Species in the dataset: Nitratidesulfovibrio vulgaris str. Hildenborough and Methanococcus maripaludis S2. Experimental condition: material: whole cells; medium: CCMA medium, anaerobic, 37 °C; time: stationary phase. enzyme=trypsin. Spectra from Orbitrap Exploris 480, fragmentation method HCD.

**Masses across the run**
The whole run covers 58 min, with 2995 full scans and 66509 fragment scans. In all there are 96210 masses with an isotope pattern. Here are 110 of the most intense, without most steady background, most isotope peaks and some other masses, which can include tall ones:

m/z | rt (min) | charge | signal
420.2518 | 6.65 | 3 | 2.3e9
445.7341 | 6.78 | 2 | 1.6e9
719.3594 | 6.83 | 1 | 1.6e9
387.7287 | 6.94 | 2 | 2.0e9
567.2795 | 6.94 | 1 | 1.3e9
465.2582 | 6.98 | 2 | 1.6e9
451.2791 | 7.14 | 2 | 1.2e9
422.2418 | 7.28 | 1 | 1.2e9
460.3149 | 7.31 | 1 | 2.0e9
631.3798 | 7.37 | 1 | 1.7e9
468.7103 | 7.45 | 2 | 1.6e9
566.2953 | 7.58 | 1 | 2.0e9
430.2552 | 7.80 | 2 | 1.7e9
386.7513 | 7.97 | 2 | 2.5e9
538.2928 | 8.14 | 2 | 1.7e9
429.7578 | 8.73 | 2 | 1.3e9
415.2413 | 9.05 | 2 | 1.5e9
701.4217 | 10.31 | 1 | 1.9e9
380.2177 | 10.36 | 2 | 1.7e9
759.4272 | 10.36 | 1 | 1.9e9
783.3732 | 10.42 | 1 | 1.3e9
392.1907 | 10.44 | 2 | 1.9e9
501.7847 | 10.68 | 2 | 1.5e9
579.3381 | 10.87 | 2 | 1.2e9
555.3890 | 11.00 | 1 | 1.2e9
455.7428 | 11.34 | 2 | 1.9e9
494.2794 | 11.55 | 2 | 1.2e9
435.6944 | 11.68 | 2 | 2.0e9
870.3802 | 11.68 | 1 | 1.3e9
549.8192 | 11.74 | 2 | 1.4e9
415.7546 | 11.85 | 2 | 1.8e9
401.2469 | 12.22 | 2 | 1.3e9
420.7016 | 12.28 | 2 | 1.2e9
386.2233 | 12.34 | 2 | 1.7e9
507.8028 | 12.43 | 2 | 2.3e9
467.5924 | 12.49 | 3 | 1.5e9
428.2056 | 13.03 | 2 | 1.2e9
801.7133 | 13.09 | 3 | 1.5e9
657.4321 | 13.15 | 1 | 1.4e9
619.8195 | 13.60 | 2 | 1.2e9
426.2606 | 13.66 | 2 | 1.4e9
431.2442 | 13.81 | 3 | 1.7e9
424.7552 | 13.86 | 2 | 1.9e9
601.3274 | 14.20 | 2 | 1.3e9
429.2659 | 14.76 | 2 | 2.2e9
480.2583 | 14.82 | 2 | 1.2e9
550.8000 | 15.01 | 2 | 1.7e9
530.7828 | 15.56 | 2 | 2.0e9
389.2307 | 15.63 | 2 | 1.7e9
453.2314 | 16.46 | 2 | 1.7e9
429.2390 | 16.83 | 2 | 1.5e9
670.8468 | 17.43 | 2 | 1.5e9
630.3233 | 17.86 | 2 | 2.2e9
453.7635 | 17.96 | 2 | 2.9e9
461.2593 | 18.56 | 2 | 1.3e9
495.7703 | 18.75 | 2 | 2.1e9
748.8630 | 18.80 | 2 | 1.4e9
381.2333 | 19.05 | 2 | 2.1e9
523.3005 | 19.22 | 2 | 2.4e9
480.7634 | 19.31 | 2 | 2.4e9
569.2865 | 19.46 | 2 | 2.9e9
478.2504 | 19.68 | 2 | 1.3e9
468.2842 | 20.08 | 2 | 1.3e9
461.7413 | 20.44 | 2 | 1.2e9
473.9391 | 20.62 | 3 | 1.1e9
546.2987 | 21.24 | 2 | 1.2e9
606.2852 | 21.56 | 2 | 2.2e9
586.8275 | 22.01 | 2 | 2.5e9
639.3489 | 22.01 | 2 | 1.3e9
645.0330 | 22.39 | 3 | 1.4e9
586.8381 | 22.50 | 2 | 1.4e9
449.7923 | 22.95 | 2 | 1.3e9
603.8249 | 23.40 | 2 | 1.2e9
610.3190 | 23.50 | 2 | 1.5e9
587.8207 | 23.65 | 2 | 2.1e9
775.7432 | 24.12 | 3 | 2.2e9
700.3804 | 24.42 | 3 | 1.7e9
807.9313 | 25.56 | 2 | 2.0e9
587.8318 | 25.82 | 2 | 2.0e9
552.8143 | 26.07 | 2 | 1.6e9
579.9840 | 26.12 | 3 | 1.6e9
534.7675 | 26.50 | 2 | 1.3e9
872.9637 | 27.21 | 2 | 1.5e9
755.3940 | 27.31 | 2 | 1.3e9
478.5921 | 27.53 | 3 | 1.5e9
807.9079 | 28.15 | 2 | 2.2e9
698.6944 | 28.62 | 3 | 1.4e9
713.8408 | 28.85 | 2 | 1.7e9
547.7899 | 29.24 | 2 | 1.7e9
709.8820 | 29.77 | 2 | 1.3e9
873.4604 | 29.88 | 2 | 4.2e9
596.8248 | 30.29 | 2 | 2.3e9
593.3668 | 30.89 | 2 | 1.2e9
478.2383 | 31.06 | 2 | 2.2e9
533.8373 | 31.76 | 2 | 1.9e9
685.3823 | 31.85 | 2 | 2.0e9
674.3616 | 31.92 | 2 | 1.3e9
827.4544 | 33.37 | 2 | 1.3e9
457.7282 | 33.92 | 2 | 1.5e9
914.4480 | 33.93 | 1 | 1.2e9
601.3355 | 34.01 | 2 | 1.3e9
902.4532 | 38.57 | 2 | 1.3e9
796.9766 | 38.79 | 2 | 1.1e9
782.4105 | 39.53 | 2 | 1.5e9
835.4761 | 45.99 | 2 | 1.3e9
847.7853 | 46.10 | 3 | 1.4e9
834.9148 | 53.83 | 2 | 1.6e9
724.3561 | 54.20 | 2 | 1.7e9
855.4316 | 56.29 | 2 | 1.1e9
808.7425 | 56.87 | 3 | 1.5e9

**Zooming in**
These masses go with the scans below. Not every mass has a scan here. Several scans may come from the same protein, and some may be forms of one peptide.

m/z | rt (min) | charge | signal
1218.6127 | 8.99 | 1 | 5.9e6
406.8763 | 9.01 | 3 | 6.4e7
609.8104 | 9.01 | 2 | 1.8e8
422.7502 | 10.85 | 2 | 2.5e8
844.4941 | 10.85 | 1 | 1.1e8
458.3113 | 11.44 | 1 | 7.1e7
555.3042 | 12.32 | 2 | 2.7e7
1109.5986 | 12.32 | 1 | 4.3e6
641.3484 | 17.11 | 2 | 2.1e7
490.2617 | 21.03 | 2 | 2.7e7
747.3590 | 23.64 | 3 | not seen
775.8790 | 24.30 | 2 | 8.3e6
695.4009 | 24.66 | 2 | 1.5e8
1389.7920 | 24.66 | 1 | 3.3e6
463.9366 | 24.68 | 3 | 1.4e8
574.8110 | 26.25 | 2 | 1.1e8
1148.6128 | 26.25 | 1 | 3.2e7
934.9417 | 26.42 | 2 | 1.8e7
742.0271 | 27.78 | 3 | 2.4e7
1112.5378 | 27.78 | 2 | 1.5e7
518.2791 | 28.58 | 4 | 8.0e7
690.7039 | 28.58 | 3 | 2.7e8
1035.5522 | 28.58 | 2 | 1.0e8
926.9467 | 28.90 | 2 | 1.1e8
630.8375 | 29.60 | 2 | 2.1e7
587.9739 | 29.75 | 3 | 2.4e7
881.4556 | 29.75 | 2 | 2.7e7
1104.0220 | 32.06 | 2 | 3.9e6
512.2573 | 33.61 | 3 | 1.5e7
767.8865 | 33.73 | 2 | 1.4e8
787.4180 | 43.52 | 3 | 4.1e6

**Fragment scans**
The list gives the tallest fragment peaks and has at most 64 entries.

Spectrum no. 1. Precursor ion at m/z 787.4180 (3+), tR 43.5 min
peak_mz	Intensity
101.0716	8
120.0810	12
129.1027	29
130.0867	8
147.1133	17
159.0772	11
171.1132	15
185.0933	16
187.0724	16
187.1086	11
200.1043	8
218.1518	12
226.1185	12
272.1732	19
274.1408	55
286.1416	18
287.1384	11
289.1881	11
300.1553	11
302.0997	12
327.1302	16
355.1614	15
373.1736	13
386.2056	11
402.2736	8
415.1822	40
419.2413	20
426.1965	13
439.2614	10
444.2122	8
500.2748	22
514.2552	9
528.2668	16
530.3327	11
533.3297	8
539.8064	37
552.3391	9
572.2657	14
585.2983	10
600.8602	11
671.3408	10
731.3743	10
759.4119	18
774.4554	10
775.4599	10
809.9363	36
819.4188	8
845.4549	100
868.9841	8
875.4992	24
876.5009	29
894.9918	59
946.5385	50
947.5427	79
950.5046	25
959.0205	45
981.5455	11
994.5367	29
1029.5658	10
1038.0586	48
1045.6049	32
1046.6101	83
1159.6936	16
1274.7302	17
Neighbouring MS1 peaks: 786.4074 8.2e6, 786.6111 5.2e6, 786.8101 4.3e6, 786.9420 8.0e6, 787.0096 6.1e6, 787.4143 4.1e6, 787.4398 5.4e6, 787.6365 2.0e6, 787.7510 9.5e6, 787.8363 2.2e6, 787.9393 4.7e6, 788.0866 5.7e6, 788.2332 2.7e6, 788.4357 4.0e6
Peaks accounted for: 147.1133 (y1), 218.1518 (y2), 289.1881 (y3), 402.2736 (y4), 530.3327 (y6), 600.8602 (y12(2+)), 759.4119 (y15(2+)), 809.9363 (y16(2+)), 845.4549 (y17(2+)), 894.9918 (y18(2+)), 959.0205 (y19(2+)), 994.5367 (y20(2+)), 1038.0586 (y21(2+)), 187.0724 (b2), 286.1416 (b3), 373.1736 (b4), 444.2122 (b5), 572.2657 (b6), 671.3408 (b7), 129.1027 (y1-H2O), 130.0867 (y1-NH3), 950.5046 (y19-NH3(2+)), 355.1614 (b4-H2O), 426.1965 (b5-H2O), 159.0772 (a2), 187.1086 (int VS), 200.1043 (int AQ), 287.1384 (int SAQ), 386.2056 (int VSAQ), 101.0716 (imm. Q)
Top candidate: ADVSAQVATAMDSLRSQVGALAAK (firm, 99%)
Apparently also in the isolation window: LGEDIVATELLFPR (2+, m/z 786.94): 171.1132 (b2), 272.1732 (y2), 300.1553 (b3), 415.1822 (b4), 419.2413 (y3), 528.2668 (b5), 774.4554 (y6), 875.4992 (y7), 946.5385 (y8), 1045.6049 (y9)

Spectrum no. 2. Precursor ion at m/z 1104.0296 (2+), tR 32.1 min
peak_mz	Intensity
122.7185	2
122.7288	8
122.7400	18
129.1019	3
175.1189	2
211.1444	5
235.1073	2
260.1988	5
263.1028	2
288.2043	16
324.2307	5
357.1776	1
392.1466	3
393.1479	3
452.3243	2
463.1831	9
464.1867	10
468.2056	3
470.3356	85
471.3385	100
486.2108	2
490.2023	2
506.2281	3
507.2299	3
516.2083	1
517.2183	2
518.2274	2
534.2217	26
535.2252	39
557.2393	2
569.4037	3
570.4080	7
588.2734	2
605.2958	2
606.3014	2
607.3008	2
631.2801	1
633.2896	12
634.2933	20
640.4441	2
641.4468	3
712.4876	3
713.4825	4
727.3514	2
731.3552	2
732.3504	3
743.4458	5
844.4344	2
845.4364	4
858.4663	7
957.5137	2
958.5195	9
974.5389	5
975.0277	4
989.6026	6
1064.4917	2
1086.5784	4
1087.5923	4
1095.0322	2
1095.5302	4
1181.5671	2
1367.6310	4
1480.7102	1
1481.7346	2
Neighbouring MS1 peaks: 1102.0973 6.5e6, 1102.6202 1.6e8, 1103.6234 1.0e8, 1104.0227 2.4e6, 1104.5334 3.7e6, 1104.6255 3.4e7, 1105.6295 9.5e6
Peaks accounted for: 1181.5671 (y11), 1367.6310 (y13), 1480.7102 (y14), 486.2108 (b4), 557.2393 (b5), 727.3514 (b7), 732.3504 (y14-NH3(2+)), 468.2056 (b4-H2O), 1095.5302 (b11-H2O), 1095.0322 (precursor-H2O(2+))
Top candidate: (pyro)-QDKMAGLLGESEQFSGQAEAK (tentative, 60%); anything else (tentative, 40%)

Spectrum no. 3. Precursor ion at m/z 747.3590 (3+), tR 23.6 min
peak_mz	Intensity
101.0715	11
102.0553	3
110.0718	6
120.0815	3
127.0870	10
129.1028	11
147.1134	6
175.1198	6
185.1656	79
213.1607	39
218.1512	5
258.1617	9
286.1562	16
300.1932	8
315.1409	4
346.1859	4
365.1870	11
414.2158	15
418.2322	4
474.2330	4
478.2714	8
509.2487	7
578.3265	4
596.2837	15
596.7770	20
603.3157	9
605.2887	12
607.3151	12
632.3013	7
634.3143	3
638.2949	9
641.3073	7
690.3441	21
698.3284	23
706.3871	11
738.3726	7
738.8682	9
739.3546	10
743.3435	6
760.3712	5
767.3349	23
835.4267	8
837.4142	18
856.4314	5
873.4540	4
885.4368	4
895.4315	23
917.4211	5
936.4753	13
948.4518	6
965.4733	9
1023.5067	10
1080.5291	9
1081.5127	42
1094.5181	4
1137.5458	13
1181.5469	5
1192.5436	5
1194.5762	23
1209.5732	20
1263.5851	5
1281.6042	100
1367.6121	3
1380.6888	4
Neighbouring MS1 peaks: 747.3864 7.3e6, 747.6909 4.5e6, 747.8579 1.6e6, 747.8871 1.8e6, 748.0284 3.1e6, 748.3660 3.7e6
Peaks accounted for: 147.1134 (y1), 218.1512 (y2), 418.2322 (y4), 603.3157 (y6), 690.3441 (y7), 837.4142 (y8), 965.4733 (y9), 1094.5181 (y10), 1181.5469 (y11), 1367.6121 (y13), 760.3712 (b7), 873.4540 (b8), 638.2949 (b12(2+)), 129.1028 (y1-H2O), 948.4518 (y9-NH3), 474.2330 (y9-H2O(2+)), 315.1409 (b6-H2O(2+)), 743.3435 (b7-NH3), 856.4314 (b8-NH3), 101.0715 (a1), 102.0553 (imm. E), 120.0815 (imm. F)
Top candidate: QDKM(ox)AGLLGESEQFSGQAEAK (firm, 99%)
Apparently also in the isolation window: IVSGGGSTEVELSMK (2+, m/z 747.38): 213.1607 (b2), 300.1932 (b3), 365.1870 (y3), 478.2714 (y4), 607.3151 (y5), 706.3871 (y6), 835.4267 (y7), 936.4753 (y8), 1023.5067 (y9), 1080.5291 (y10), 1137.5458 (y11), 1194.5762 (y12), 1281.6042 (y13)

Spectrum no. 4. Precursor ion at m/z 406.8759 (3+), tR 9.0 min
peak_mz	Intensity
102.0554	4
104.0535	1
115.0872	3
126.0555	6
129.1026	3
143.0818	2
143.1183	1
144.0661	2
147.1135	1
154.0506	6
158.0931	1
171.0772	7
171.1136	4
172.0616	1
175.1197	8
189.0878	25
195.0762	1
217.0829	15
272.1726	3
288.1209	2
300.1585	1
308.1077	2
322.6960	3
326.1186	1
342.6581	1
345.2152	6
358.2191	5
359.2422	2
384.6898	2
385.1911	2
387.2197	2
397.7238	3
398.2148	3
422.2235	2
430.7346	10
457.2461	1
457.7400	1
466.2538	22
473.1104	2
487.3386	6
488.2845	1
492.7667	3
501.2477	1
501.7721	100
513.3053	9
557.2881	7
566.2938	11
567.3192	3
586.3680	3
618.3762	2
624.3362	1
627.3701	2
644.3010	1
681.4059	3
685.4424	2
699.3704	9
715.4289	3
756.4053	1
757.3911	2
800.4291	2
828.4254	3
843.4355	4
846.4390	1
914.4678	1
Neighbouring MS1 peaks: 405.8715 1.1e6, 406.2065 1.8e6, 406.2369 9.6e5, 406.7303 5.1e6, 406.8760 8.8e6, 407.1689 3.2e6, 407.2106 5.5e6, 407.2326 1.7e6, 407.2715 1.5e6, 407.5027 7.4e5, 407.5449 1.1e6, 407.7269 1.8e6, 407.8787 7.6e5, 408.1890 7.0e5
Peaks accounted for: 175.1197 (y1), 359.2422 (y3), 488.2845 (y4), 322.6960 (y5(2+)), 387.2197 (y6(2+)), 430.7346 (y7(2+)), 466.2538 (y8(2+)), 501.7721 (y9(2+)), 566.2938 (y10(2+)), 217.0829 (b2), 288.1209 (b3), 158.0931 (y1-NH3), 756.4053 (y6-NH3), 843.4355 (y7-NH3), 422.2235 (y7-NH3(2+)), 914.4678 (y8-NH3), 457.2461 (y8-H2O(2+)), 457.7400 (y8-NH3(2+)), 492.7667 (y9-H2O(2+)), 557.2881 (y10-H2O(2+)), 189.0878 (a2), 115.0872 (int AA-CO), 143.0818 (int AA), 102.0554 (imm. E)
Top candidate: SEAASERELAR (firm, 99%)
Apparently also in the isolation window: LGEPAPTK (2+, m/z 406.73): 147.1135 (y1), 171.1136 (b2), 300.1585 (b3), 345.2152 (y3), 513.3053 (y5), 699.3704 (y7)

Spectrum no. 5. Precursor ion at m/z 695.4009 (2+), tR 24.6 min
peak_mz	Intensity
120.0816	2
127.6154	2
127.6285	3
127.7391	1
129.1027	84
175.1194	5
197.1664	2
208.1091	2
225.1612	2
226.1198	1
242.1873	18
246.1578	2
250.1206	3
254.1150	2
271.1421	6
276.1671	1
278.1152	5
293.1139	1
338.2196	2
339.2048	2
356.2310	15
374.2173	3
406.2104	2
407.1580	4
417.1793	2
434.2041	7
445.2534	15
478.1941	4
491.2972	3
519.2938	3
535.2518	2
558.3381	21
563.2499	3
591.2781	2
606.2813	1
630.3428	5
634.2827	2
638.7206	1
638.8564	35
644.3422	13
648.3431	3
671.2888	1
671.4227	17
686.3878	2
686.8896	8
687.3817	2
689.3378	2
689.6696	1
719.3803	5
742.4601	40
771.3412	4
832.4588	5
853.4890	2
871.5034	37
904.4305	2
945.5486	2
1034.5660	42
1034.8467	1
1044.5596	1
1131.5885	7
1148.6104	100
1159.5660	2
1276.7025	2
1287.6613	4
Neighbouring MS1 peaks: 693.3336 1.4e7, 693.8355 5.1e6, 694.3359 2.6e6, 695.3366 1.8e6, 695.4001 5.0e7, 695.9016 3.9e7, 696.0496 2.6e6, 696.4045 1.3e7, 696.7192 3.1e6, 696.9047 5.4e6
Peaks accounted for: 175.1194 (y1), 246.1578 (y2), 374.2173 (y3), 445.2534 (y4), 558.3381 (y5), 671.4227 (y6), 742.4601 (y7), 871.5034 (y8), 1034.5660 (y9), 1148.6104 (y10), 1276.7025 (y11), 638.8564 (y11(2+)), 242.1873 (b2), 356.2310 (b3), 519.2938 (b4), 648.3431 (b5), 719.3803 (b6), 832.4588 (b7), 945.5486 (b8), 853.4890 (y8-H2O), 1131.5885 (y10-NH3), 630.3428 (y11-NH3(2+)), 225.1612 (b2-NH3), 338.2196 (b3-H2O), 339.2048 (b3-NH3), 491.2972 (a4), 686.3878 (precursor-H2O(2+)), 686.8896 (precursor-NH3(2+)), 250.1206 (int NY-CO), 271.1421 (int AQA), 278.1152 (int NY), 293.1139 (int YE), 406.2104 (int KNY), 407.1580 (int NYE), 478.1941 (int NYEA), 535.2518 (int KNYE)
Top candidate: IKNYEAILAQAR (firm, 99%)

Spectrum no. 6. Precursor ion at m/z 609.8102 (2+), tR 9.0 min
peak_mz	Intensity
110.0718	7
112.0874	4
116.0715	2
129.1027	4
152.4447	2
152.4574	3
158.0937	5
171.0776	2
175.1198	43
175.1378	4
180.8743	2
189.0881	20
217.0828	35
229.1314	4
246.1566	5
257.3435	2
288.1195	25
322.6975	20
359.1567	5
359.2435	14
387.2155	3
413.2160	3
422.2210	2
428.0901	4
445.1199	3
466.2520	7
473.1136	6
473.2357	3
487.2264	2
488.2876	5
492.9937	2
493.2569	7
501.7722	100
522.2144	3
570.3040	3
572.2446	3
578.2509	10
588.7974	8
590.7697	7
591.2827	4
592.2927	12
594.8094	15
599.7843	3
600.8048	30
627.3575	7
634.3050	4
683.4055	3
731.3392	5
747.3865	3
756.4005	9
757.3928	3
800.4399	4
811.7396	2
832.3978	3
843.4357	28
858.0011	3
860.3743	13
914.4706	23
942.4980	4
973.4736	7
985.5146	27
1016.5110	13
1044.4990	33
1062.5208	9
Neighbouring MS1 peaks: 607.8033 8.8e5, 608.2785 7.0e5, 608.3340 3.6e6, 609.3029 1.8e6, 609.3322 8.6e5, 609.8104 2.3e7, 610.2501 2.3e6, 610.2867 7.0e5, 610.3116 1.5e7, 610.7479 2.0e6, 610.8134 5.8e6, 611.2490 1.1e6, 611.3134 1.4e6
Same neutral mass as scan 4, at another charge and at about the same time. The peaks in common include scan 4's b3, y1, y3, y4, y5(2+), y6(2+), y8(2+) and y9(2+).
Peaks accounted for: 175.1198 (y1), 246.1566 (y2), 359.2435 (y3), 488.2876 (y4), 322.6975 (y5(2+)), 387.2155 (y6(2+)), 466.2520 (y8(2+)), 501.7722 (y9(2+)), 217.0828 (b2), 288.1195 (b3), 359.1567 (b4), 731.3392 (b7), 860.3743 (b8), 973.4736 (b9), 487.2264 (b9(2+)), 1044.4990 (b10), 158.0937 (y1-NH3), 229.1314 (y2-NH3), 627.3575 (y5-NH3), 756.4005 (y6-NH3), 843.4357 (y7-NH3), 422.2210 (y7-NH3(2+)), 914.4706 (y8-NH3), 985.5146 (y9-NH3), 493.2569 (y9-NH3(2+)), 189.0881 (a2), 1016.5110 (a10), 600.8048 (precursor-H2O(2+)), 112.0874 (imm. R-NH3)
Top candidate: SEAASERELAR (firm, 99%)

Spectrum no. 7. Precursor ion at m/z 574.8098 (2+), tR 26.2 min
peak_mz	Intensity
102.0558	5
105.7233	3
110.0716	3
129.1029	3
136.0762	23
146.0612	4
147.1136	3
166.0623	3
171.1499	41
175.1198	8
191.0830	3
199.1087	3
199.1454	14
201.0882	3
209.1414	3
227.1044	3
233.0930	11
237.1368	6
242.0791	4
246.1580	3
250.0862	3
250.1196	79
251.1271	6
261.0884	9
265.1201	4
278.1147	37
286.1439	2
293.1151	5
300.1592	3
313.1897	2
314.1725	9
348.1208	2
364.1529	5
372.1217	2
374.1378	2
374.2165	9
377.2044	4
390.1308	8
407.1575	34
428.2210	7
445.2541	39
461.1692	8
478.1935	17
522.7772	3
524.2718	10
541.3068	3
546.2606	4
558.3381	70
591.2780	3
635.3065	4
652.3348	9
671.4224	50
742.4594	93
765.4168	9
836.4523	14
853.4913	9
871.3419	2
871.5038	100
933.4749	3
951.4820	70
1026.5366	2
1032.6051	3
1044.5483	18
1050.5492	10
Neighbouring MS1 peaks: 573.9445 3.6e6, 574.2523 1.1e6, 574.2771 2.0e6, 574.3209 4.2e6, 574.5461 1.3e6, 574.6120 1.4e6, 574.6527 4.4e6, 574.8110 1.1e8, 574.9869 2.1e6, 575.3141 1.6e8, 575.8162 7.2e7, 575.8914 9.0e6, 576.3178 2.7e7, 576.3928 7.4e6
Relative to scan 5, the neutral mass is about 241.18 Da lighter. Shared peaks include scan 5's y1, y2, y3, y4, y5, y6, y7 and y8. Shifted by that mass: that scan's b4 to 278.1147 (b2 here), b5 to 407.1575 (b3 here), b6 to 478.1935 (b4 here), b7 to 591.2780 (b5 here).
Peaks accounted for: 175.1198 (y1), 246.1580 (y2), 374.2165 (y3), 445.2541 (y4), 558.3381 (y5), 671.4224 (y6), 742.4594 (y7), 871.5038 (y8), 278.1147 (b2), 407.1575 (b3), 478.1935 (b4), 591.2780 (b5), 541.3068 (y5-NH3), 853.4913 (y8-H2O), 261.0884 (b2-NH3), 390.1308 (b3-NH3), 461.1692 (b4-NH3), 250.1196 (a2), 201.0882 (int EA), 265.1201 (int YE-CO), 293.1151 (int YE), 313.1897 (int LAQ), 314.1725 (int EAI), 364.1529 (int YEA), 102.0558 (imm. E), 136.0762 (imm. Y)
Top candidate: NYEAILAQAR (firm, 99%)

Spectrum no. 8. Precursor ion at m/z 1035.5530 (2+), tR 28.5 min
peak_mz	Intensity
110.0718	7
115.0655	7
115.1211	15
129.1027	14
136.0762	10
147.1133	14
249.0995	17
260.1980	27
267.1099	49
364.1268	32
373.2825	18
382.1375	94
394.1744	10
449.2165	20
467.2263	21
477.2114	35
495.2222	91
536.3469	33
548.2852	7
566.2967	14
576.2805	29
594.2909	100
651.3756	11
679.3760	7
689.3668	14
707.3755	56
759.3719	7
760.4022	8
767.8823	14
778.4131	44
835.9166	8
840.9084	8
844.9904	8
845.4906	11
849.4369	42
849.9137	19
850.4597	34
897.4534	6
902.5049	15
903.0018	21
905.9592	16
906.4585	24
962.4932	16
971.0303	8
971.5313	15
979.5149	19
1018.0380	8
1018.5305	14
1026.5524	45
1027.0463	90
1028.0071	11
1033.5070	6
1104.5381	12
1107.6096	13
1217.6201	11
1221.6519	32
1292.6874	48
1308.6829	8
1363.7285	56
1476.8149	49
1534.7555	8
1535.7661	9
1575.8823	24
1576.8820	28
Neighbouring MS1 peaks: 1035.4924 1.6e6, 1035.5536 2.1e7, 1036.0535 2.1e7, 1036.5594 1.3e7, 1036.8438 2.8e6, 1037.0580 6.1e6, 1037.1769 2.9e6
Peaks accounted for: 147.1133 (y1), 260.1980 (y2), 373.2825 (y3), 536.3469 (y4), 651.3756 (y5), 979.5149 (y8), 1107.6096 (y9), 1221.6519 (y10), 1292.6874 (y11), 1363.7285 (y12), 1476.8149 (y13), 1575.8823 (y14), 844.9904 (y15(2+)), 902.5049 (y16(2+)), 971.0303 (y17(2+)), 267.1099 (b2), 382.1375 (b3), 495.2222 (b4), 594.2909 (b5), 707.3755 (b6), 778.4131 (b7), 1534.7555 (b14), 767.8823 (b14(2+)), 905.9592 (b16(2+)), 962.4932 (b17(2+)), 129.1027 (y1-H2O), 249.0995 (b2-H2O), 364.1268 (b3-H2O), 477.2114 (b4-H2O), 576.2805 (b5-H2O), 689.3668 (b6-H2O), 760.4022 (b7-H2O), 759.3719 (b14-NH3(2+)), 840.9084 (b15-NH3(2+)), 467.2263 (a4), 566.2967 (a5), 679.3760 (a6), 1026.5524 (precursor-H2O(2+)), 1027.0463 (precursor-NH3(2+)), 110.0718 (imm. H), 136.0762 (imm. Y), 845.4906 (y15(2+) M+1), 903.0018 (y16(2+) M+1), 906.4585 (b16(2+) M+1), 971.5313 (y17(2+) M+1), 1535.7661 (b14 M+1), 1576.8820 (y14 M+1)
Top candidate: EHDIVLAANKEAQDYLLK (firm, 99%)

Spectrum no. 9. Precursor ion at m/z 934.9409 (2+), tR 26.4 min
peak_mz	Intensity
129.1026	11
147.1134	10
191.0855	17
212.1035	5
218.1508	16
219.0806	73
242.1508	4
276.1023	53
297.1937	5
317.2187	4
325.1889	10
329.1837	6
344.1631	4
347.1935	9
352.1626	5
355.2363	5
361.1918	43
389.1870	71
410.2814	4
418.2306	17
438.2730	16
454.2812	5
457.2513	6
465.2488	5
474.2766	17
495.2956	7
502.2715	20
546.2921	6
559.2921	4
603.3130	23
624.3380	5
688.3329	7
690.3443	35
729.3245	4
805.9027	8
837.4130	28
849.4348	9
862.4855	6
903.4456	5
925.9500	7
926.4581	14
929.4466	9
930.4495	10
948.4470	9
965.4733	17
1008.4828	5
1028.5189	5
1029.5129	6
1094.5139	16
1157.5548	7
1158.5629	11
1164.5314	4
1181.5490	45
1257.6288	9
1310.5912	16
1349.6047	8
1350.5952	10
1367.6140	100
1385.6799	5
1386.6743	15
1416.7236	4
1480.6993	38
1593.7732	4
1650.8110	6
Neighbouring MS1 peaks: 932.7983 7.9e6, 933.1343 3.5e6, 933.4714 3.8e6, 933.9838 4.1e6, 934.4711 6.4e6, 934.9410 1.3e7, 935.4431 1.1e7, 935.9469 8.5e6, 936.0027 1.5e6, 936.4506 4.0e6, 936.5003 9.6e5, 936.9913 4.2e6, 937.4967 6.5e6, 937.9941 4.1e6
Relative to scan 3, the neutral mass is about 371.19 Da lighter. Recurring here: scan 3's y4, y6, y7, y8, y9, y10, y11 and y13. Shifted by that mass: that scan's b7 to 389.1870 (b4 here), b8 to 502.2715 (b5 here).
Peaks accounted for: 147.1134 (y1), 218.1508 (y2), 347.1935 (y3), 418.2306 (y4), 546.2921 (y5), 603.3130 (y6), 690.3443 (y7), 837.4130 (y8), 965.4733 (y9), 1094.5139 (y10), 1181.5490 (y11), 1310.5912 (y12), 1367.6140 (y13), 1480.6993 (y14), 1593.7732 (y15), 1650.8110 (y16), 219.0806 (b2), 276.1023 (b3), 389.1870 (b4), 502.2715 (b5), 559.2921 (b6), 688.3329 (b7), 129.1026 (y1-H2O), 329.1837 (y3-H2O), 948.4470 (y9-NH3), 1164.5314 (y11-NH3), 1349.6047 (y13-H2O), 1350.5952 (y13-NH3), 212.1035 (b3-CH4SO), 325.1889 (b4-CH4SO), 438.2730 (b5-CH4SO), 495.2956 (b6-CH4SO), 624.3380 (b7-CH4SO), 191.0855 (a2), 361.1918 (a4), 474.2766 (a5), 242.1508 (int AGL), 355.2363 (int AGLL)
Top candidate: M(ox)AGLLGESEQFSGQAEAK (firm, 99%)
Apparently also in the isolation window: GNPTIEVEVSLESGHSGR (2+, m/z 934.47): 929.4466 (y9), 1028.5189 (y10), 1157.5548 (y11), 1385.6799 (y13)

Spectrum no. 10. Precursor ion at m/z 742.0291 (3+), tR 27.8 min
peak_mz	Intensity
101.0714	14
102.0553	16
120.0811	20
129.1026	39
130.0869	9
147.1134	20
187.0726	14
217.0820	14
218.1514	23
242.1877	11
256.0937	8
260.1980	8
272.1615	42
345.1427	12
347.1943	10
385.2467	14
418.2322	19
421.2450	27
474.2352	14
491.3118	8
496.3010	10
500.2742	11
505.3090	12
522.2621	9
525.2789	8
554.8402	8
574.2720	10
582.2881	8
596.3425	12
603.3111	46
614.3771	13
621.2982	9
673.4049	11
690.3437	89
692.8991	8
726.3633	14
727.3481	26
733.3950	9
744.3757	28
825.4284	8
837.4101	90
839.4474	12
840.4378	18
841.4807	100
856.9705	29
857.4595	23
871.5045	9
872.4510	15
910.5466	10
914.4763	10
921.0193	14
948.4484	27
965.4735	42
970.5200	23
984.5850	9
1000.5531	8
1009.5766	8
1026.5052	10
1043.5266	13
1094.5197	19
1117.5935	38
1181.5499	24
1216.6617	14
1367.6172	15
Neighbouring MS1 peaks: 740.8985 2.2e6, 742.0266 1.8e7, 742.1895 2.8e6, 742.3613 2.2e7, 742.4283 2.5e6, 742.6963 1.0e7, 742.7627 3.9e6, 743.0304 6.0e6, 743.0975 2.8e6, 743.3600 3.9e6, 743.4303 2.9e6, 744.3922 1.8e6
Compared with scan 3, this peptide measures about 15.99 Da lighter. The peaks in common include that scan's y4, y6, y7, y8, y9, y10, y11 and y13. Shifted by that mass: that scan's b7 to 744.3757, b8 to 857.4595.
Peaks accounted for: 147.1134 (y1), 218.1514 (y2), 347.1943 (y3), 418.2322 (y4), 603.3111 (y6), 690.3437 (y7), 837.4101 (y8), 965.4735 (y9), 1094.5197 (y10), 1181.5499 (y11), 1367.6172 (y13), 574.2720 (b5), 744.3757 (b7), 857.4595 (b8), 914.4763 (b9), 1043.5266 (b10), 522.2621 (b10(2+)), 129.1026 (y1-H2O), 130.0869 (y1-NH3), 948.4484 (y9-NH3), 474.2352 (y9-H2O(2+)), 726.3633 (b7-H2O), 727.3481 (b7-NH3), 839.4474 (b8-H2O), 840.4378 (b8-NH3), 1026.5052 (b10-NH3), 621.2982 (b12-H2O(2+)), 101.0714 (a1), 187.0726 (int GE), 217.0820 (int ES), 345.1427 (int SEQ), 102.0553 (imm. E), 120.0811 (imm. F)
Top candidate: QDKMAGLLGESEQFSGQAEAK (firm, 99%)

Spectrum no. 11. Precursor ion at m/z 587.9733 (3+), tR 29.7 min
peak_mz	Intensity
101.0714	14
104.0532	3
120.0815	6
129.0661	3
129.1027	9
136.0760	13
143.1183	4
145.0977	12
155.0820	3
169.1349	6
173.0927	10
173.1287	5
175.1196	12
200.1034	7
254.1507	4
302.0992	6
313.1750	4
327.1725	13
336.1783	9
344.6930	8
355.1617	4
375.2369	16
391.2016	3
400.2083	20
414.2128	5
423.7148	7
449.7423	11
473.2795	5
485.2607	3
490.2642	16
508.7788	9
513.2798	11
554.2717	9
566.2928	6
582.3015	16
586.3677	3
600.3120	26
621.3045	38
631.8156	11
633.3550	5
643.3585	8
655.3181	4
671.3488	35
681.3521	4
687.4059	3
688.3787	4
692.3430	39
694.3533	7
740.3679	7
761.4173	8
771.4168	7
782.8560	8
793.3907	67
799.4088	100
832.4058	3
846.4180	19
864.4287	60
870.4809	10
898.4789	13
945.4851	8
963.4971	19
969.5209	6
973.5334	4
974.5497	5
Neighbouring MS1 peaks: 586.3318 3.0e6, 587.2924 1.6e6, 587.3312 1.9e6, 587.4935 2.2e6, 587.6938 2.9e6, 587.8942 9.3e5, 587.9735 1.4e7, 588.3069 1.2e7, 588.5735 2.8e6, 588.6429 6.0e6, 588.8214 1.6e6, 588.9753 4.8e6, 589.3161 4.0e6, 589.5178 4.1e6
Peaks accounted for: 175.1196 (y1), 375.2369 (y3), 490.2642 (y4), 621.3045 (y5), 692.3430 (y6), 793.3907 (y7), 864.4287 (y8), 963.4971 (y9), 414.2128 (b4), 513.2798 (b5), 600.3120 (b6), 671.3488 (b7), 336.1783 (b7(2+)), 799.4088 (b8), 400.2083 (b8(2+)), 898.4789 (b9), 449.7423 (b9(2+)), 969.5209 (b10), 485.2607 (b10(2+)), 846.4180 (y8-H2O), 423.7148 (y8-H2O(2+)), 945.4851 (y9-H2O), 327.1725 (b7-H2O(2+)), 391.2016 (b8-H2O(2+)), 643.3585 (a7), 771.4168 (a8), 870.4809 (a9), 582.3015 (precursor-NH3(3+)), 145.0977 (int AT-CO), 155.0820 (int AT-H2O), 173.0927 (int AT), 200.1034 (int AQ), 101.0714 (imm. Q), 104.0532 (imm. M)
Top candidate: ARADVSAQVATAMDSLR (firm, 99%)

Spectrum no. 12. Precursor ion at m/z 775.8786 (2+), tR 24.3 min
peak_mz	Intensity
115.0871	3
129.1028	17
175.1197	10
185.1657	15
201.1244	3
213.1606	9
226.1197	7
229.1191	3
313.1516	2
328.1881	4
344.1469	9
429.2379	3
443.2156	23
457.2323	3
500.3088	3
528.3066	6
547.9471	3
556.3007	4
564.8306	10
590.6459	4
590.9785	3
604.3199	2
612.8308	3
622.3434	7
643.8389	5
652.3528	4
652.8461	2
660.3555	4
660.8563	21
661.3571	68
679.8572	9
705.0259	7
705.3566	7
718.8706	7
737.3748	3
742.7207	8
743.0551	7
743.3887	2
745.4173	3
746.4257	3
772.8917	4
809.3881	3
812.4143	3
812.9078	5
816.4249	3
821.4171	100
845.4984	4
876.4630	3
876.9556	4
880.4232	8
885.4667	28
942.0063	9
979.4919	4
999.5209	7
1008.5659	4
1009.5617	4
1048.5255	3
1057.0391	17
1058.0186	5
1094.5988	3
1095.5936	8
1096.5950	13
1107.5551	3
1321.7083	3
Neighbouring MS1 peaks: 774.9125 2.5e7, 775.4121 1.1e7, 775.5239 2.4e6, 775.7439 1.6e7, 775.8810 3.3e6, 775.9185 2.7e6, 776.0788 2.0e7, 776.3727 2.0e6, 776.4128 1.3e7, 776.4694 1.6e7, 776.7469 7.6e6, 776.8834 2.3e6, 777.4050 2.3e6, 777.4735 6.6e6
Peaks accounted for: 175.1197 (y1), 809.3881 (y7), 880.4232 (y8), 979.4919 (y9), 1107.5551 (y10), 816.4249 (y8-CH4SO)
Top candidate: ADVSAQVATAM(ox)DSLR (good, 90%)

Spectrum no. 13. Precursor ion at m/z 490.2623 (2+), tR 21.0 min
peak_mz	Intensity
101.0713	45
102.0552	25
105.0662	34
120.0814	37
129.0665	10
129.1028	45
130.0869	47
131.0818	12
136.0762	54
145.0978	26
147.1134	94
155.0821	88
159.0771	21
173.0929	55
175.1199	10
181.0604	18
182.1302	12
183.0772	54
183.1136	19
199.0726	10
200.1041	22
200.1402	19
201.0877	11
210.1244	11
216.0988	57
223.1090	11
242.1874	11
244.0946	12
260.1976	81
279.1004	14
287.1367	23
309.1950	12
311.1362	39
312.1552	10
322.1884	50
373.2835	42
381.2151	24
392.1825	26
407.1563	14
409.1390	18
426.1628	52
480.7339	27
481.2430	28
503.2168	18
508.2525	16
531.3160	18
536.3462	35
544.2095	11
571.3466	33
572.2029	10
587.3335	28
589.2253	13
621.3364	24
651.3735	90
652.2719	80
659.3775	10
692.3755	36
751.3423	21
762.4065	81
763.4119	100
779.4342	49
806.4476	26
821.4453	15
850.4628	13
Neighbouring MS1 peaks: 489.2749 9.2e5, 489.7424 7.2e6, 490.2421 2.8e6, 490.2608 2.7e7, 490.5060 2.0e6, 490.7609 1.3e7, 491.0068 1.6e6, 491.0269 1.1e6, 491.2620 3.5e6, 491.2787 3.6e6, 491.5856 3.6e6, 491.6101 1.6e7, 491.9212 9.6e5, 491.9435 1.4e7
Against scan 8, the neutral mass is about 1090.58 Da lighter. Shared peaks include scan 8's y1, y2, y3, y4 and y5.
Peaks accounted for: 147.1134 (y1), 260.1976 (y2), 373.2835 (y3), 536.3462 (y4), 651.3735 (y5), 779.4342 (y6), 850.4628 (y7), 201.0877 (b2), 129.1028 (y1-H2O), 130.0869 (y1-NH3), 242.1874 (y2-H2O), 762.4065 (y6-NH3), 381.2151 (y6-H2O(2+)), 183.0772 (b2-H2O), 311.1362 (b3-H2O), 426.1628 (b4-H2O), 589.2253 (b5-H2O), 102.0552 (a1), 173.0929 (a2), 200.1041 (int AQ), 244.0946 (int QD), 279.1004 (int DY), 392.1825 (int DYL), 407.1563 (int QDY), 101.0713 (imm. Q), 136.0762 (imm. Y)
Top candidate: EAQDYLLK (firm, 99%)
Apparently also in the isolation window: SQAALADFR (2+, m/z 489.76): 175.1199 (y1), 216.0988 (b2), 287.1367 (b3), 322.1884 (y2), 508.2525 (y4), 621.3364 (y5), 692.3755 (y6), 763.4119 (y7)

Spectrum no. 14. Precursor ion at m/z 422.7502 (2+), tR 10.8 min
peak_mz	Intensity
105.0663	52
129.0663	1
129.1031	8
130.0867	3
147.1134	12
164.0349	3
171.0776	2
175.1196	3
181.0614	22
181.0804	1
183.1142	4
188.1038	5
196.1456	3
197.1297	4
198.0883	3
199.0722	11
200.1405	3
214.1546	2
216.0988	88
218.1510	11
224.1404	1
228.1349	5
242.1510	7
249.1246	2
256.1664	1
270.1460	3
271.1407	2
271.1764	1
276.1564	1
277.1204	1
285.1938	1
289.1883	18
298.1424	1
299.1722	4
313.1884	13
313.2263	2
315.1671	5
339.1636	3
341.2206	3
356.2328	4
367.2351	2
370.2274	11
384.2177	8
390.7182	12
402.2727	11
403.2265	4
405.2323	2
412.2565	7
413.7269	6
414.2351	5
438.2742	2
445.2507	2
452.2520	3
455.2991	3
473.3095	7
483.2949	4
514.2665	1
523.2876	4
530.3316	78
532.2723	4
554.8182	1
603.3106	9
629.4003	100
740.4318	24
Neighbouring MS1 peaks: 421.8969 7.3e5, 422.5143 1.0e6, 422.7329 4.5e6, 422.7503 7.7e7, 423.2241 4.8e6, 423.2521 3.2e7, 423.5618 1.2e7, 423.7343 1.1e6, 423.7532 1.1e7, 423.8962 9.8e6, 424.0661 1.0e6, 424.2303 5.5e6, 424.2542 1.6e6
Compared with scan 1, the neutral mass is about 1515.75 Da lighter. Recurring here: scan 1's y1, y2, y3, y4 and y6.
Peaks accounted for: 147.1134 (y1), 218.1510 (y2), 289.1883 (y3), 402.2727 (y4), 473.3095 (y5), 530.3316 (y6), 629.4003 (y7), 216.0988 (b2), 315.1671 (b3), 129.1031 (y1-H2O), 130.0867 (y1-NH3), 200.1405 (y2-H2O), 271.1764 (y3-H2O), 740.4318 (y8-NH3), 198.0883 (b2-H2O), 199.0722 (b2-NH3), 298.1424 (b3-NH3), 188.1038 (a2), 414.2351 (precursor-NH3(2+)), 129.0663 (int GA), 228.1349 (int QV), 242.1510 (int GAL), 256.1664 (int ALA), 313.1884 (int GALA), 341.2206 (int VGAL)
Top candidate: SQVGALAAK (firm, 99%)

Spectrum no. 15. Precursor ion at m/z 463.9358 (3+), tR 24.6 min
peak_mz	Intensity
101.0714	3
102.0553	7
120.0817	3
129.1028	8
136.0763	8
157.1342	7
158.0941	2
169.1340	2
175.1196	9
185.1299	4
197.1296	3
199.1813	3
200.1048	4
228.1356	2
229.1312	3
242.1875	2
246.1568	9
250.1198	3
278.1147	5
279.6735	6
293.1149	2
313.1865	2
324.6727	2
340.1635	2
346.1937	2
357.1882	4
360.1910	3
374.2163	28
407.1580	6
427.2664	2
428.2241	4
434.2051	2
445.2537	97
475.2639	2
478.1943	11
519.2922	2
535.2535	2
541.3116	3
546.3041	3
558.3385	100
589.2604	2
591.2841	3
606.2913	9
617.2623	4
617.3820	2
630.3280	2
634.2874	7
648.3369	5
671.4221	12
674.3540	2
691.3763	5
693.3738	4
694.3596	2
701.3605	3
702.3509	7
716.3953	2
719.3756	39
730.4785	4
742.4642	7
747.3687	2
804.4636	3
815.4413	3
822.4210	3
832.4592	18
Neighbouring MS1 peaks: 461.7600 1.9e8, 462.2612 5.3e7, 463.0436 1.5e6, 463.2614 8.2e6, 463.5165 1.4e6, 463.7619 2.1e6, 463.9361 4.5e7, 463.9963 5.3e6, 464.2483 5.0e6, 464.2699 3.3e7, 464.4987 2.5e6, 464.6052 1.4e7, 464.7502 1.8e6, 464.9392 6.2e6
Same neutral mass as scan 5, in a different charge state and at about the same time. Shared peaks include scan 5's b7, y1, y2, y3, y4, y5, y6 and y7.
Peaks accounted for: 175.1196 (y1), 246.1568 (y2), 374.2163 (y3), 445.2537 (y4), 558.3385 (y5), 279.6735 (y5(2+)), 671.4221 (y6), 742.4642 (y7), 242.1875 (b2), 519.2922 (b4), 648.3369 (b5), 324.6727 (b5(2+)), 719.3756 (b6), 360.1910 (b6(2+)), 832.4592 (b7), 158.0941 (y1-NH3), 229.1312 (y2-NH3), 357.1882 (y3-NH3), 428.2241 (y4-NH3), 541.3116 (y5-NH3), 630.3280 (b5-H2O), 701.3605 (b6-H2O), 702.3509 (b6-NH3), 691.3763 (a6), 804.4636 (a7), 157.1342 (int AI-CO), 185.1299 (int AI), 200.1048 (int AQ), 250.1198 (int NY-CO), 278.1147 (int NY), 293.1149 (int YE), 313.1865 (int LAQ), 407.1580 (int NYE), 478.1943 (int NYEA), 535.2535 (int KNYE), 101.0714 (imm. Q), 102.0553 (imm. E), 136.0763 (imm. Y)
Top candidate: IKNYEAILAQAR (firm, 98%)

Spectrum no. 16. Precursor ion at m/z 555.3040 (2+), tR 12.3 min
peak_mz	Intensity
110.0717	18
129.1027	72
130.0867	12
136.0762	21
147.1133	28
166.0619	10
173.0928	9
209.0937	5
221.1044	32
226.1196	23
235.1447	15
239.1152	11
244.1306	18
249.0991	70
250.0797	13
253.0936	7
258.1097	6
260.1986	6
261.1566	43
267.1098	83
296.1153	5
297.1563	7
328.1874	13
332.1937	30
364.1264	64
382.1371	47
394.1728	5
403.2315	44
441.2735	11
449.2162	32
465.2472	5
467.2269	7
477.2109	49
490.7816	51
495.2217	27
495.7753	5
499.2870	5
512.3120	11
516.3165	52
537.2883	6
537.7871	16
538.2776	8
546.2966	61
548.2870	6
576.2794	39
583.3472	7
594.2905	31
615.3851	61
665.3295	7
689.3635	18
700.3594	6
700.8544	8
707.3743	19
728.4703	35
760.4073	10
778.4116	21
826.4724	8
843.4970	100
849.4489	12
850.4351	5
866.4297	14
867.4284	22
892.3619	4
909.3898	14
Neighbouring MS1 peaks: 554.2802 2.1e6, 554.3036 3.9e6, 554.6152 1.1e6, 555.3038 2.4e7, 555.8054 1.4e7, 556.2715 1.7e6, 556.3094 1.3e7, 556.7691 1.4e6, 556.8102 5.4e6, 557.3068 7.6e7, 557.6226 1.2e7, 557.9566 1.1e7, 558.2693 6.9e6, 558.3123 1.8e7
Against scan 8, the neutral mass is about 960.50 Da lighter. Shared peaks include that scan's b2, b3, b4, b5, b6, b7 and y1. Moved by the same mass: scan 8's y10 to 261.1566 (y2 here), y11 to 332.1937 (y3 here), y12 to 403.2315 (y4 here), y13 to 516.3165 (y5 here), y14 to 615.3851 (y6 here).
Peaks accounted for: 147.1133 (y1), 261.1566 (y2), 332.1937 (y3), 403.2315 (y4), 516.3165 (y5), 615.3851 (y6), 728.4703 (y7), 843.4970 (y8), 490.7816 (y9(2+)), 267.1098 (b2), 382.1371 (b3), 495.2217 (b4), 594.2905 (b5), 707.3743 (b6), 778.4116 (b7), 849.4489 (b8), 129.1027 (y1-H2O), 130.0867 (y1-NH3), 244.1306 (y2-NH3), 499.2870 (y5-NH3), 826.4724 (y8-NH3), 249.0991 (b2-H2O), 364.1264 (b3-H2O), 477.2109 (b4-H2O), 576.2794 (b5-H2O), 689.3635 (b6-H2O), 760.4073 (b7-H2O), 239.1152 (a2), 467.2269 (a4), 546.2966 (precursor-H2O(2+)), 253.0936 (int HD), 328.1874 (int DIV), 441.2735 (int DIVL), 465.2472 (int HDIV), 110.0717 (imm. H)
Top candidate: EHDIVLAANK (firm, 99%)

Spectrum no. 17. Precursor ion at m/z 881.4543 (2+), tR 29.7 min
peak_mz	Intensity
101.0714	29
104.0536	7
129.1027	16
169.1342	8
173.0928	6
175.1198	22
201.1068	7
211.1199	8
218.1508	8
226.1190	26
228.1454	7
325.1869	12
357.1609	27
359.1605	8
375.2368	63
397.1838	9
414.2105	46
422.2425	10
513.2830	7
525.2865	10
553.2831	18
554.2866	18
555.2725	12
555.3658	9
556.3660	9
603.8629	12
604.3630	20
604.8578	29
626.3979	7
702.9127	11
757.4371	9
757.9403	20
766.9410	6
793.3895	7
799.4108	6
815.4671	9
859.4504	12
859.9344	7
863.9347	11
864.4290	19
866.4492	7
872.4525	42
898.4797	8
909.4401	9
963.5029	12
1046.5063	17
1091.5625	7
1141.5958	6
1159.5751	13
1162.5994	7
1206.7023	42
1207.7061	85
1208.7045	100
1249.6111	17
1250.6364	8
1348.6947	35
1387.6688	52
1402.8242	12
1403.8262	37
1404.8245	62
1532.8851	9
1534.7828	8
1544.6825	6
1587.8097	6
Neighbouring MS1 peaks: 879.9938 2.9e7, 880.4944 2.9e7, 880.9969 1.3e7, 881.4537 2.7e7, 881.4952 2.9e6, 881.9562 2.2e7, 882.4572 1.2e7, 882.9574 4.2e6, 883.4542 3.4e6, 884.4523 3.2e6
The same neutral mass as scan 11, at another charge and at about the same time. The peaks in common include scan 11's b5, b8, b9, y1, y3, y7, y8 and y9.
Peaks accounted for: 175.1198 (y1), 375.2368 (y3), 793.3895 (y7), 864.4290 (y8), 963.5029 (y9), 1091.5625 (y10), 1162.5994 (y11), 1249.6111 (y12), 1348.6947 (y13), 1534.7828 (y15), 228.1454 (b2), 414.2105 (b4), 513.2830 (b5), 799.4108 (b8), 898.4797 (b9), 1141.5958 (b12), 1387.6688 (b14), 1587.8097 (b16), 211.1199 (b2-NH3), 397.1838 (b4-NH3), 872.4525 (precursor-H2O(2+)), 101.0714 (imm. Q), 104.0536 (imm. M)
Top candidate: ARADVSAQVATAMDSLR (firm, 99%)
Apparently also in the isolation window: MPQPVPANANLAPLVAR (2+, m/z 879.99): 357.1609 (b3), 553.2831 (b5), 555.3658 (y5), 626.3979 (y6), 1206.7023 (y12), 1402.8242 (y14)

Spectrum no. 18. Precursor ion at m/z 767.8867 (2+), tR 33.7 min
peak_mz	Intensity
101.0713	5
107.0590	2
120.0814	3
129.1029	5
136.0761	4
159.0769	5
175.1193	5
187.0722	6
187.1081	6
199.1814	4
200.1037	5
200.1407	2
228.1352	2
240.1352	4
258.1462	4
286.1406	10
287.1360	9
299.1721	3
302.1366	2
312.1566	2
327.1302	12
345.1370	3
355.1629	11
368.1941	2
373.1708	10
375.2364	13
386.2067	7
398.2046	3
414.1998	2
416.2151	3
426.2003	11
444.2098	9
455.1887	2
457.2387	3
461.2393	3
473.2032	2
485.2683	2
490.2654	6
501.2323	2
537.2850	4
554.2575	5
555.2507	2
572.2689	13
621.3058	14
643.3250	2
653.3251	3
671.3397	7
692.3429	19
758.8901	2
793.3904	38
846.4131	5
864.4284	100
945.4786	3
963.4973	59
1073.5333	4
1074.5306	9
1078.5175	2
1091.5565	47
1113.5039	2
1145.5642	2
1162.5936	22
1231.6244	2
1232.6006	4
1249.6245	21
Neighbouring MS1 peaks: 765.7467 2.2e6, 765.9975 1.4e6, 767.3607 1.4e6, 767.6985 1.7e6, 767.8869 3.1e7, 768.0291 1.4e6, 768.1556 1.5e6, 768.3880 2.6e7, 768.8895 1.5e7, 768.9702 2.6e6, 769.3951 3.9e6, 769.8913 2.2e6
Relative to scan 12, the neutral mass is about 15.98 Da lighter. The peaks in common include that scan's y1. Shifted by that mass: that scan's y7 to 793.3904, y8 to 864.4284, y9 to 963.4973, y10 to 1091.5565.
Peaks accounted for: 175.1193 (y1), 375.2364 (y3), 490.2654 (y4), 621.3058 (y5), 692.3429 (y6), 793.3904 (y7), 864.4284 (y8), 963.4973 (y9), 1091.5565 (y10), 1162.5936 (y11), 1249.6245 (y12), 187.0722 (b2), 286.1406 (b3), 373.1708 (b4), 444.2098 (b5), 572.2689 (b6), 671.3397 (b7), 846.4131 (y8-H2O), 945.4786 (y9-H2O), 1074.5306 (y10-NH3), 1145.5642 (y11-NH3), 1231.6244 (y12-H2O), 1232.6006 (y12-NH3), 355.1629 (b4-H2O), 426.2003 (b5-H2O), 554.2575 (b6-H2O), 653.3251 (b7-H2O), 159.0769 (a2), 258.1462 (a3), 416.2151 (a5), 187.1081 (int VS), 200.1037 (int AQ), 200.1407 (int QV-CO), 228.1352 (int QV), 287.1360 (int SAQ), 299.1721 (int AQV), 302.1366 (int DVS), 386.2067 (int VSAQ), 101.0713 (imm. Q)
Top candidate: ADVSAQVATAMDSLR (firm, 99%)

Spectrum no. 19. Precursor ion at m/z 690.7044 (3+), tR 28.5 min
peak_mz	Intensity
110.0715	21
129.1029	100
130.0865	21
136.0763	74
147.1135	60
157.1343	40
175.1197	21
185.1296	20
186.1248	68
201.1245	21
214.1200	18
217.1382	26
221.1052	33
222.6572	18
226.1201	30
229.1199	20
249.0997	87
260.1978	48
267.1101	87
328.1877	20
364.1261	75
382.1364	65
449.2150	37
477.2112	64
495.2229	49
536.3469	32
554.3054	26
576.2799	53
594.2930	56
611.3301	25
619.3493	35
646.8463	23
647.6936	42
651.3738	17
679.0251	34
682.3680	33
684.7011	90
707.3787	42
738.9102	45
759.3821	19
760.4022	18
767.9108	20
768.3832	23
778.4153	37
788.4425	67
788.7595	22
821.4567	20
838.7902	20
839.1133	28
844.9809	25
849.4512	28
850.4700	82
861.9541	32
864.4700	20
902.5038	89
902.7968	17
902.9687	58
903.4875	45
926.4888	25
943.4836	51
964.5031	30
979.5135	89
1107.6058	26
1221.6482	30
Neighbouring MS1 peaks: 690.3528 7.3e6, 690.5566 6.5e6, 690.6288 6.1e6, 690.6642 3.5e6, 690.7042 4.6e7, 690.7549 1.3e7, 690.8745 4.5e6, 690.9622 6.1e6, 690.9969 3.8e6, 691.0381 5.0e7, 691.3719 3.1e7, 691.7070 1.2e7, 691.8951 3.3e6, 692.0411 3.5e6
Same neutral mass as scan 8, at another charge and at about the same time. Recurring here: scan 8's y2, y4, y5, y8, y9, y10, y15(2+) and y16(2+).
Peaks accounted for: 147.1135 (y1), 260.1978 (y2), 536.3469 (y4), 651.3738 (y5), 850.4700 (y7), 979.5135 (y8), 1107.6058 (y9), 554.3054 (y9(2+)), 1221.6482 (y10), 611.3301 (y10(2+)), 646.8463 (y11(2+)), 682.3680 (y12(2+)), 738.9102 (y13(2+)), 788.4425 (y14(2+)), 844.9809 (y15(2+)), 902.5038 (y16(2+)), 647.6936 (y17(3+)), 267.1101 (b2), 382.1364 (b3), 495.2229 (b4), 594.2930 (b5), 707.3787 (b6), 778.4153 (b7), 849.4512 (b8), 129.1029 (y1-H2O), 130.0865 (y1-NH3), 249.0997 (b2-H2O), 364.1261 (b3-H2O), 477.2112 (b4-H2O), 576.2799 (b5-H2O), 760.4022 (b7-H2O), 821.4567 (a8), 684.7011 (precursor-H2O(3+)), 157.1343 (int LA-CO), 185.1296 (int LA), 201.1245 (int DI-CO), 229.1199 (int DI), 328.1877 (int DIV), 110.0715 (imm. H), 136.0763 (imm. Y)
Top candidate: EHDIVLAANKEAQDYLLK (firm, 99%)

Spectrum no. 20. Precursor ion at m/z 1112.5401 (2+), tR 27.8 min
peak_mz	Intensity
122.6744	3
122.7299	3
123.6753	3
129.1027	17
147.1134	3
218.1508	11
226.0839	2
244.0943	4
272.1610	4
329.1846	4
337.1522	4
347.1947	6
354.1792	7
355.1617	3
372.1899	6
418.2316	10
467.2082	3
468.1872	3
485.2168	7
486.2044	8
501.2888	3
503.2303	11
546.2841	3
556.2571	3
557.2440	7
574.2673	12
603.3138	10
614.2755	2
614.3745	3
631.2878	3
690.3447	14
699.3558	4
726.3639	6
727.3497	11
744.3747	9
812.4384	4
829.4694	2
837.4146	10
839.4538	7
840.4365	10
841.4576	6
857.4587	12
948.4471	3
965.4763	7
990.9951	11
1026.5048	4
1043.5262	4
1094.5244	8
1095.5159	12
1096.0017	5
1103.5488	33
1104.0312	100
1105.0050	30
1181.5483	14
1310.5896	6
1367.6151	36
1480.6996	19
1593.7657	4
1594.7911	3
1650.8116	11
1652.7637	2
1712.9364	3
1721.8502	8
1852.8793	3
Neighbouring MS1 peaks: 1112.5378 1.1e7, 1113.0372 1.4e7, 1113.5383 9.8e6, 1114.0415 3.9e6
The same neutral mass as scan 10, at another charge and at about the same time. Shared peaks include that scan's y4, y6, y7, y8, y9, y10, y11 and y13.
Peaks accounted for: 147.1134 (y1), 218.1508 (y2), 347.1947 (y3), 418.2316 (y4), 603.3138 (y6), 690.3447 (y7), 837.4146 (y8), 965.4763 (y9), 1094.5244 (y10), 1181.5483 (y11), 1310.5896 (y12), 1367.6151 (y13), 1480.6996 (y14), 1650.8116 (y16), 1721.8502 (y17), 1852.8793 (y18), 990.9951 (y19(2+)), 244.0943 (b2), 372.1899 (b3), 503.2303 (b4), 574.2673 (b5), 631.2878 (b6), 744.3747 (b7), 857.4587 (b8), 1043.5262 (b10), 129.1027 (y1-H2O), 329.1846 (y3-H2O), 948.4471 (y9-NH3), 226.0839 (b2-H2O), 354.1792 (b3-H2O), 355.1617 (b3-NH3), 485.2168 (b4-H2O), 486.2044 (b4-NH3), 556.2571 (b5-H2O), 557.2440 (b5-NH3), 726.3639 (b7-H2O), 727.3497 (b7-NH3), 839.4538 (b8-H2O), 840.4365 (b8-NH3), 1026.5048 (b10-NH3), 829.4694 (a8), 1104.0312 (precursor-NH3(2+))
Top candidate: QDKMAGLLGESEQFSGQAEAK (firm, 99%)

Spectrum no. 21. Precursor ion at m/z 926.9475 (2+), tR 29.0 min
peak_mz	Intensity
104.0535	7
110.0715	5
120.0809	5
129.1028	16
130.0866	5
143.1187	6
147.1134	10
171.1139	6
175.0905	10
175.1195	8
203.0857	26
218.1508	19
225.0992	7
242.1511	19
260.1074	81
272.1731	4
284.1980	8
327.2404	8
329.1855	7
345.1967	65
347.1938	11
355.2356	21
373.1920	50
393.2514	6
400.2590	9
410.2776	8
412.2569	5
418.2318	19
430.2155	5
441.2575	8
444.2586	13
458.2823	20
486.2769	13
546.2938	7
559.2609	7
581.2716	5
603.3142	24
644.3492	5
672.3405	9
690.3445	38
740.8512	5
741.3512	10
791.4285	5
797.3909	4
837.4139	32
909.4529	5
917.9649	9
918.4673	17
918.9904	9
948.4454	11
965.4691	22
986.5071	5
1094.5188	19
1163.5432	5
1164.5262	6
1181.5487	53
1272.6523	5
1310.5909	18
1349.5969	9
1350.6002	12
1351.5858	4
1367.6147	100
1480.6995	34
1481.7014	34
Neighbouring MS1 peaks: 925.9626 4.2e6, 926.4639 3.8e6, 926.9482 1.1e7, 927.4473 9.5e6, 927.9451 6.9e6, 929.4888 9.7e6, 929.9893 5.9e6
Against scan 9, the neutral mass is about 15.99 Da lighter. Shared peaks include scan 9's y7, y8, y9, y10, y11, y12, y13 and y14. Shifted by that mass: scan 9's b3 to 260.1074, b4 to 373.1920, b5 to 486.2769, b7 to 672.3405.
Peaks accounted for: 147.1134 (y1), 218.1508 (y2), 347.1938 (y3), 418.2318 (y4), 546.2938 (y5), 603.3142 (y6), 690.3445 (y7), 837.4139 (y8), 965.4691 (y9), 1094.5188 (y10), 1181.5487 (y11), 1310.5909 (y12), 1367.6147 (y13), 1480.6995 (y14), 740.8512 (y14(2+)), 797.3909 (y15(2+)), 203.0857 (b2), 260.1074 (b3), 373.1920 (b4), 486.2769 (b5), 672.3405 (b7), 1163.5432 (b11), 129.1028 (y1-H2O), 130.0866 (y1-NH3), 329.1855 (y3-H2O), 948.4454 (y9-NH3), 1164.5262 (y11-NH3), 1349.5969 (y13-H2O), 175.0905 (a2), 345.1967 (a4), 458.2823 (a5), 644.3492 (a7), 143.1187 (int GL-CO), 171.1139 (int GL), 242.1511 (int AGL), 284.1980 (int GLL), 355.2356 (int AGLL), 104.0535 (imm. M), 120.0809 (imm. F), 1350.6002 (y13-H2O M+1), 1481.7014 (y14 M+1)
Top candidate: MAGLLGESEQFSGQAEAK (firm, 99%)

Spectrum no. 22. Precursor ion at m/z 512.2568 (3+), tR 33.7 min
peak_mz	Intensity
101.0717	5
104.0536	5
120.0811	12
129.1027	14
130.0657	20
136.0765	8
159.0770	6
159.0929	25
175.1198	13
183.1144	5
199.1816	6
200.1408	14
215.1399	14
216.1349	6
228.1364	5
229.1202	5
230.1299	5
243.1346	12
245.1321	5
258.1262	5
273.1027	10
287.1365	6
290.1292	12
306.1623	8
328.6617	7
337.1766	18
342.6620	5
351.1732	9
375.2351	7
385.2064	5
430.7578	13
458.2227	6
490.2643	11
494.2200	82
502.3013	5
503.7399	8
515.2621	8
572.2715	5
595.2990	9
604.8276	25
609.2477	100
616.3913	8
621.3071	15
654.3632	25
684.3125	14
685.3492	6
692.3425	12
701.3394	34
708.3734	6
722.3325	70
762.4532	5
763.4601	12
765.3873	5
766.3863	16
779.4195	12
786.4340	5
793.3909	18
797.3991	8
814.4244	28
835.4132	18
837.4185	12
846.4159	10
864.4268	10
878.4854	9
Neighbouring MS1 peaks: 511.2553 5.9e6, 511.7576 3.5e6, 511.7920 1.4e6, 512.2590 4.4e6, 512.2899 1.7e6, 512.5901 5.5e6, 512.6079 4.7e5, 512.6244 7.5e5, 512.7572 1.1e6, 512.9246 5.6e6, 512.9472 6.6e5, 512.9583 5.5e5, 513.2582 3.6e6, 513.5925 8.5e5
Same neutral mass as scan 18, at another charge and at about the same time. The peaks in common include scan 18's b6, y1, y3, y4, y5, y6, y7 and y8.
Peaks accounted for: 175.1198 (y1), 375.2351 (y3), 490.2643 (y4), 621.3071 (y5), 692.3425 (y6), 793.3909 (y7), 864.4268 (y8), 572.2715 (b6), 846.4159 (y8-H2O), 159.0770 (a2), 101.0717 (imm. Q), 104.0536 (imm. M)
Top candidate: ADVSAQVATAMDSLR (good, 90%)

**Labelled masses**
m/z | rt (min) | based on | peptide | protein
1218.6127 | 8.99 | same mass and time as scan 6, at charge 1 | SEAASERELAR | ATP synthase F0, B' subunit, putative (Q72DZ9)
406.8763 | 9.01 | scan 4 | SEAASERELAR | ATP synthase F0, B' subunit, putative (Q72DZ9)
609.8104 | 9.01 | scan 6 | SEAASERELAR | ATP synthase F0, B' subunit, putative (Q72DZ9)
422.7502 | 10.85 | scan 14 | SQVGALAAK | ATP synthase F0, B' subunit, putative (Q72DZ9)
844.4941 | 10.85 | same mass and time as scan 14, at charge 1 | SQVGALAAK | ATP synthase F0, B' subunit, putative (Q72DZ9)
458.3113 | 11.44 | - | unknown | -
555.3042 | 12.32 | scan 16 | EHDIVLAANK | ATP synthase F0, B' subunit, putative (Q72DZ9)
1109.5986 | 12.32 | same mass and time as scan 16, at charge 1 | EHDIVLAANK | ATP synthase F0, B' subunit, putative (Q72DZ9)
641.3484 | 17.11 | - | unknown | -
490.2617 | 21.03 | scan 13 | EAQDYLLK | ATP synthase F0, B' subunit, putative (Q72DZ9)
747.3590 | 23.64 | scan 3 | QDKM(ox)AGLLGESEQFSGQAEAK | ATP synthase F0, B' subunit, putative (Q72DZ9)
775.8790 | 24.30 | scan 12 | ADVSAQVATAM(ox)DSLR | ATP synthase F0, B' subunit, putative (Q72DZ9)
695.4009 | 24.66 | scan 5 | IKNYEAILAQAR | ATP synthase F0, B' subunit, putative (Q72DZ9)
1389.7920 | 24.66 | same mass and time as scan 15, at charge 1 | IKNYEAILAQAR | ATP synthase F0, B' subunit, putative (Q72DZ9)
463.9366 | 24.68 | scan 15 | IKNYEAILAQAR | ATP synthase F0, B' subunit, putative (Q72DZ9)
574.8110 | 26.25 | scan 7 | NYEAILAQAR | ATP synthase F0, B' subunit, putative (Q72DZ9)
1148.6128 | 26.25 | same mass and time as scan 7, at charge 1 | NYEAILAQAR | ATP synthase F0, B' subunit, putative (Q72DZ9)
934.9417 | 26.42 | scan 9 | M(ox)AGLLGESEQFSGQAEAK | ATP synthase F0, B' subunit, putative (Q72DZ9)
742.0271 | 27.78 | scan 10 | QDKMAGLLGESEQFSGQAEAK | ATP synthase F0, B' subunit, putative (Q72DZ9)
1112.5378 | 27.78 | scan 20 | QDKMAGLLGESEQFSGQAEAK | ATP synthase F0, B' subunit, putative (Q72DZ9)
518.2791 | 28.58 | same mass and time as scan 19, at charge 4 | EHDIVLAANKEAQDYLLK | ATP synthase F0, B' subunit, putative (Q72DZ9)
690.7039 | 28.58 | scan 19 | EHDIVLAANKEAQDYLLK | ATP synthase F0, B' subunit, putative (Q72DZ9)
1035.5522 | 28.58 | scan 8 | EHDIVLAANKEAQDYLLK | ATP synthase F0, B' subunit, putative (Q72DZ9)
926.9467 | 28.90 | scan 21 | MAGLLGESEQFSGQAEAK | ATP synthase F0, B' subunit, putative (Q72DZ9)
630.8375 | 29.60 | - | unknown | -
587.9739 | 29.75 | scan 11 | ARADVSAQVATAMDSLR | ATP synthase F0, B' subunit, putative (Q72DZ9)
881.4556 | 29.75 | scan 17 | ARADVSAQVATAMDSLR | ATP synthase F0, B' subunit, putative (Q72DZ9)
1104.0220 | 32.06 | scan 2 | (pyro)-QDKMAGLLGESEQFSGQAEAK (uncertain) | ATP synthase F0, B' subunit, putative (Q72DZ9), if the peptide is right
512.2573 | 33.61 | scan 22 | ADVSAQVATAMDSLR | ATP synthase F0, B' subunit, putative (Q72DZ9)
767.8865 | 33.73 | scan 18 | ADVSAQVATAMDSLR | ATP synthase F0, B' subunit, putative (Q72DZ9)
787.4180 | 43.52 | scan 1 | ADVSAQVATAMDSLRSQVGALAAK | ATP synthase F0, B' subunit, putative (Q72DZ9)

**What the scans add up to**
- Scans 1, 3, 4, 5, 6, 7, 8, 9, 10, 11, 12, 13, 14, 15, 16, 17, 18, 19, 20, 21 and 22: 12 peptides of ATP synthase F0, B' subunit, putative (DVU_0780, Q72DZ9, Nitratidesulfovibrio vulgaris). These scans cover residues 31-74 and 81-124 of its 131 residues. Scan 2 may belong here too.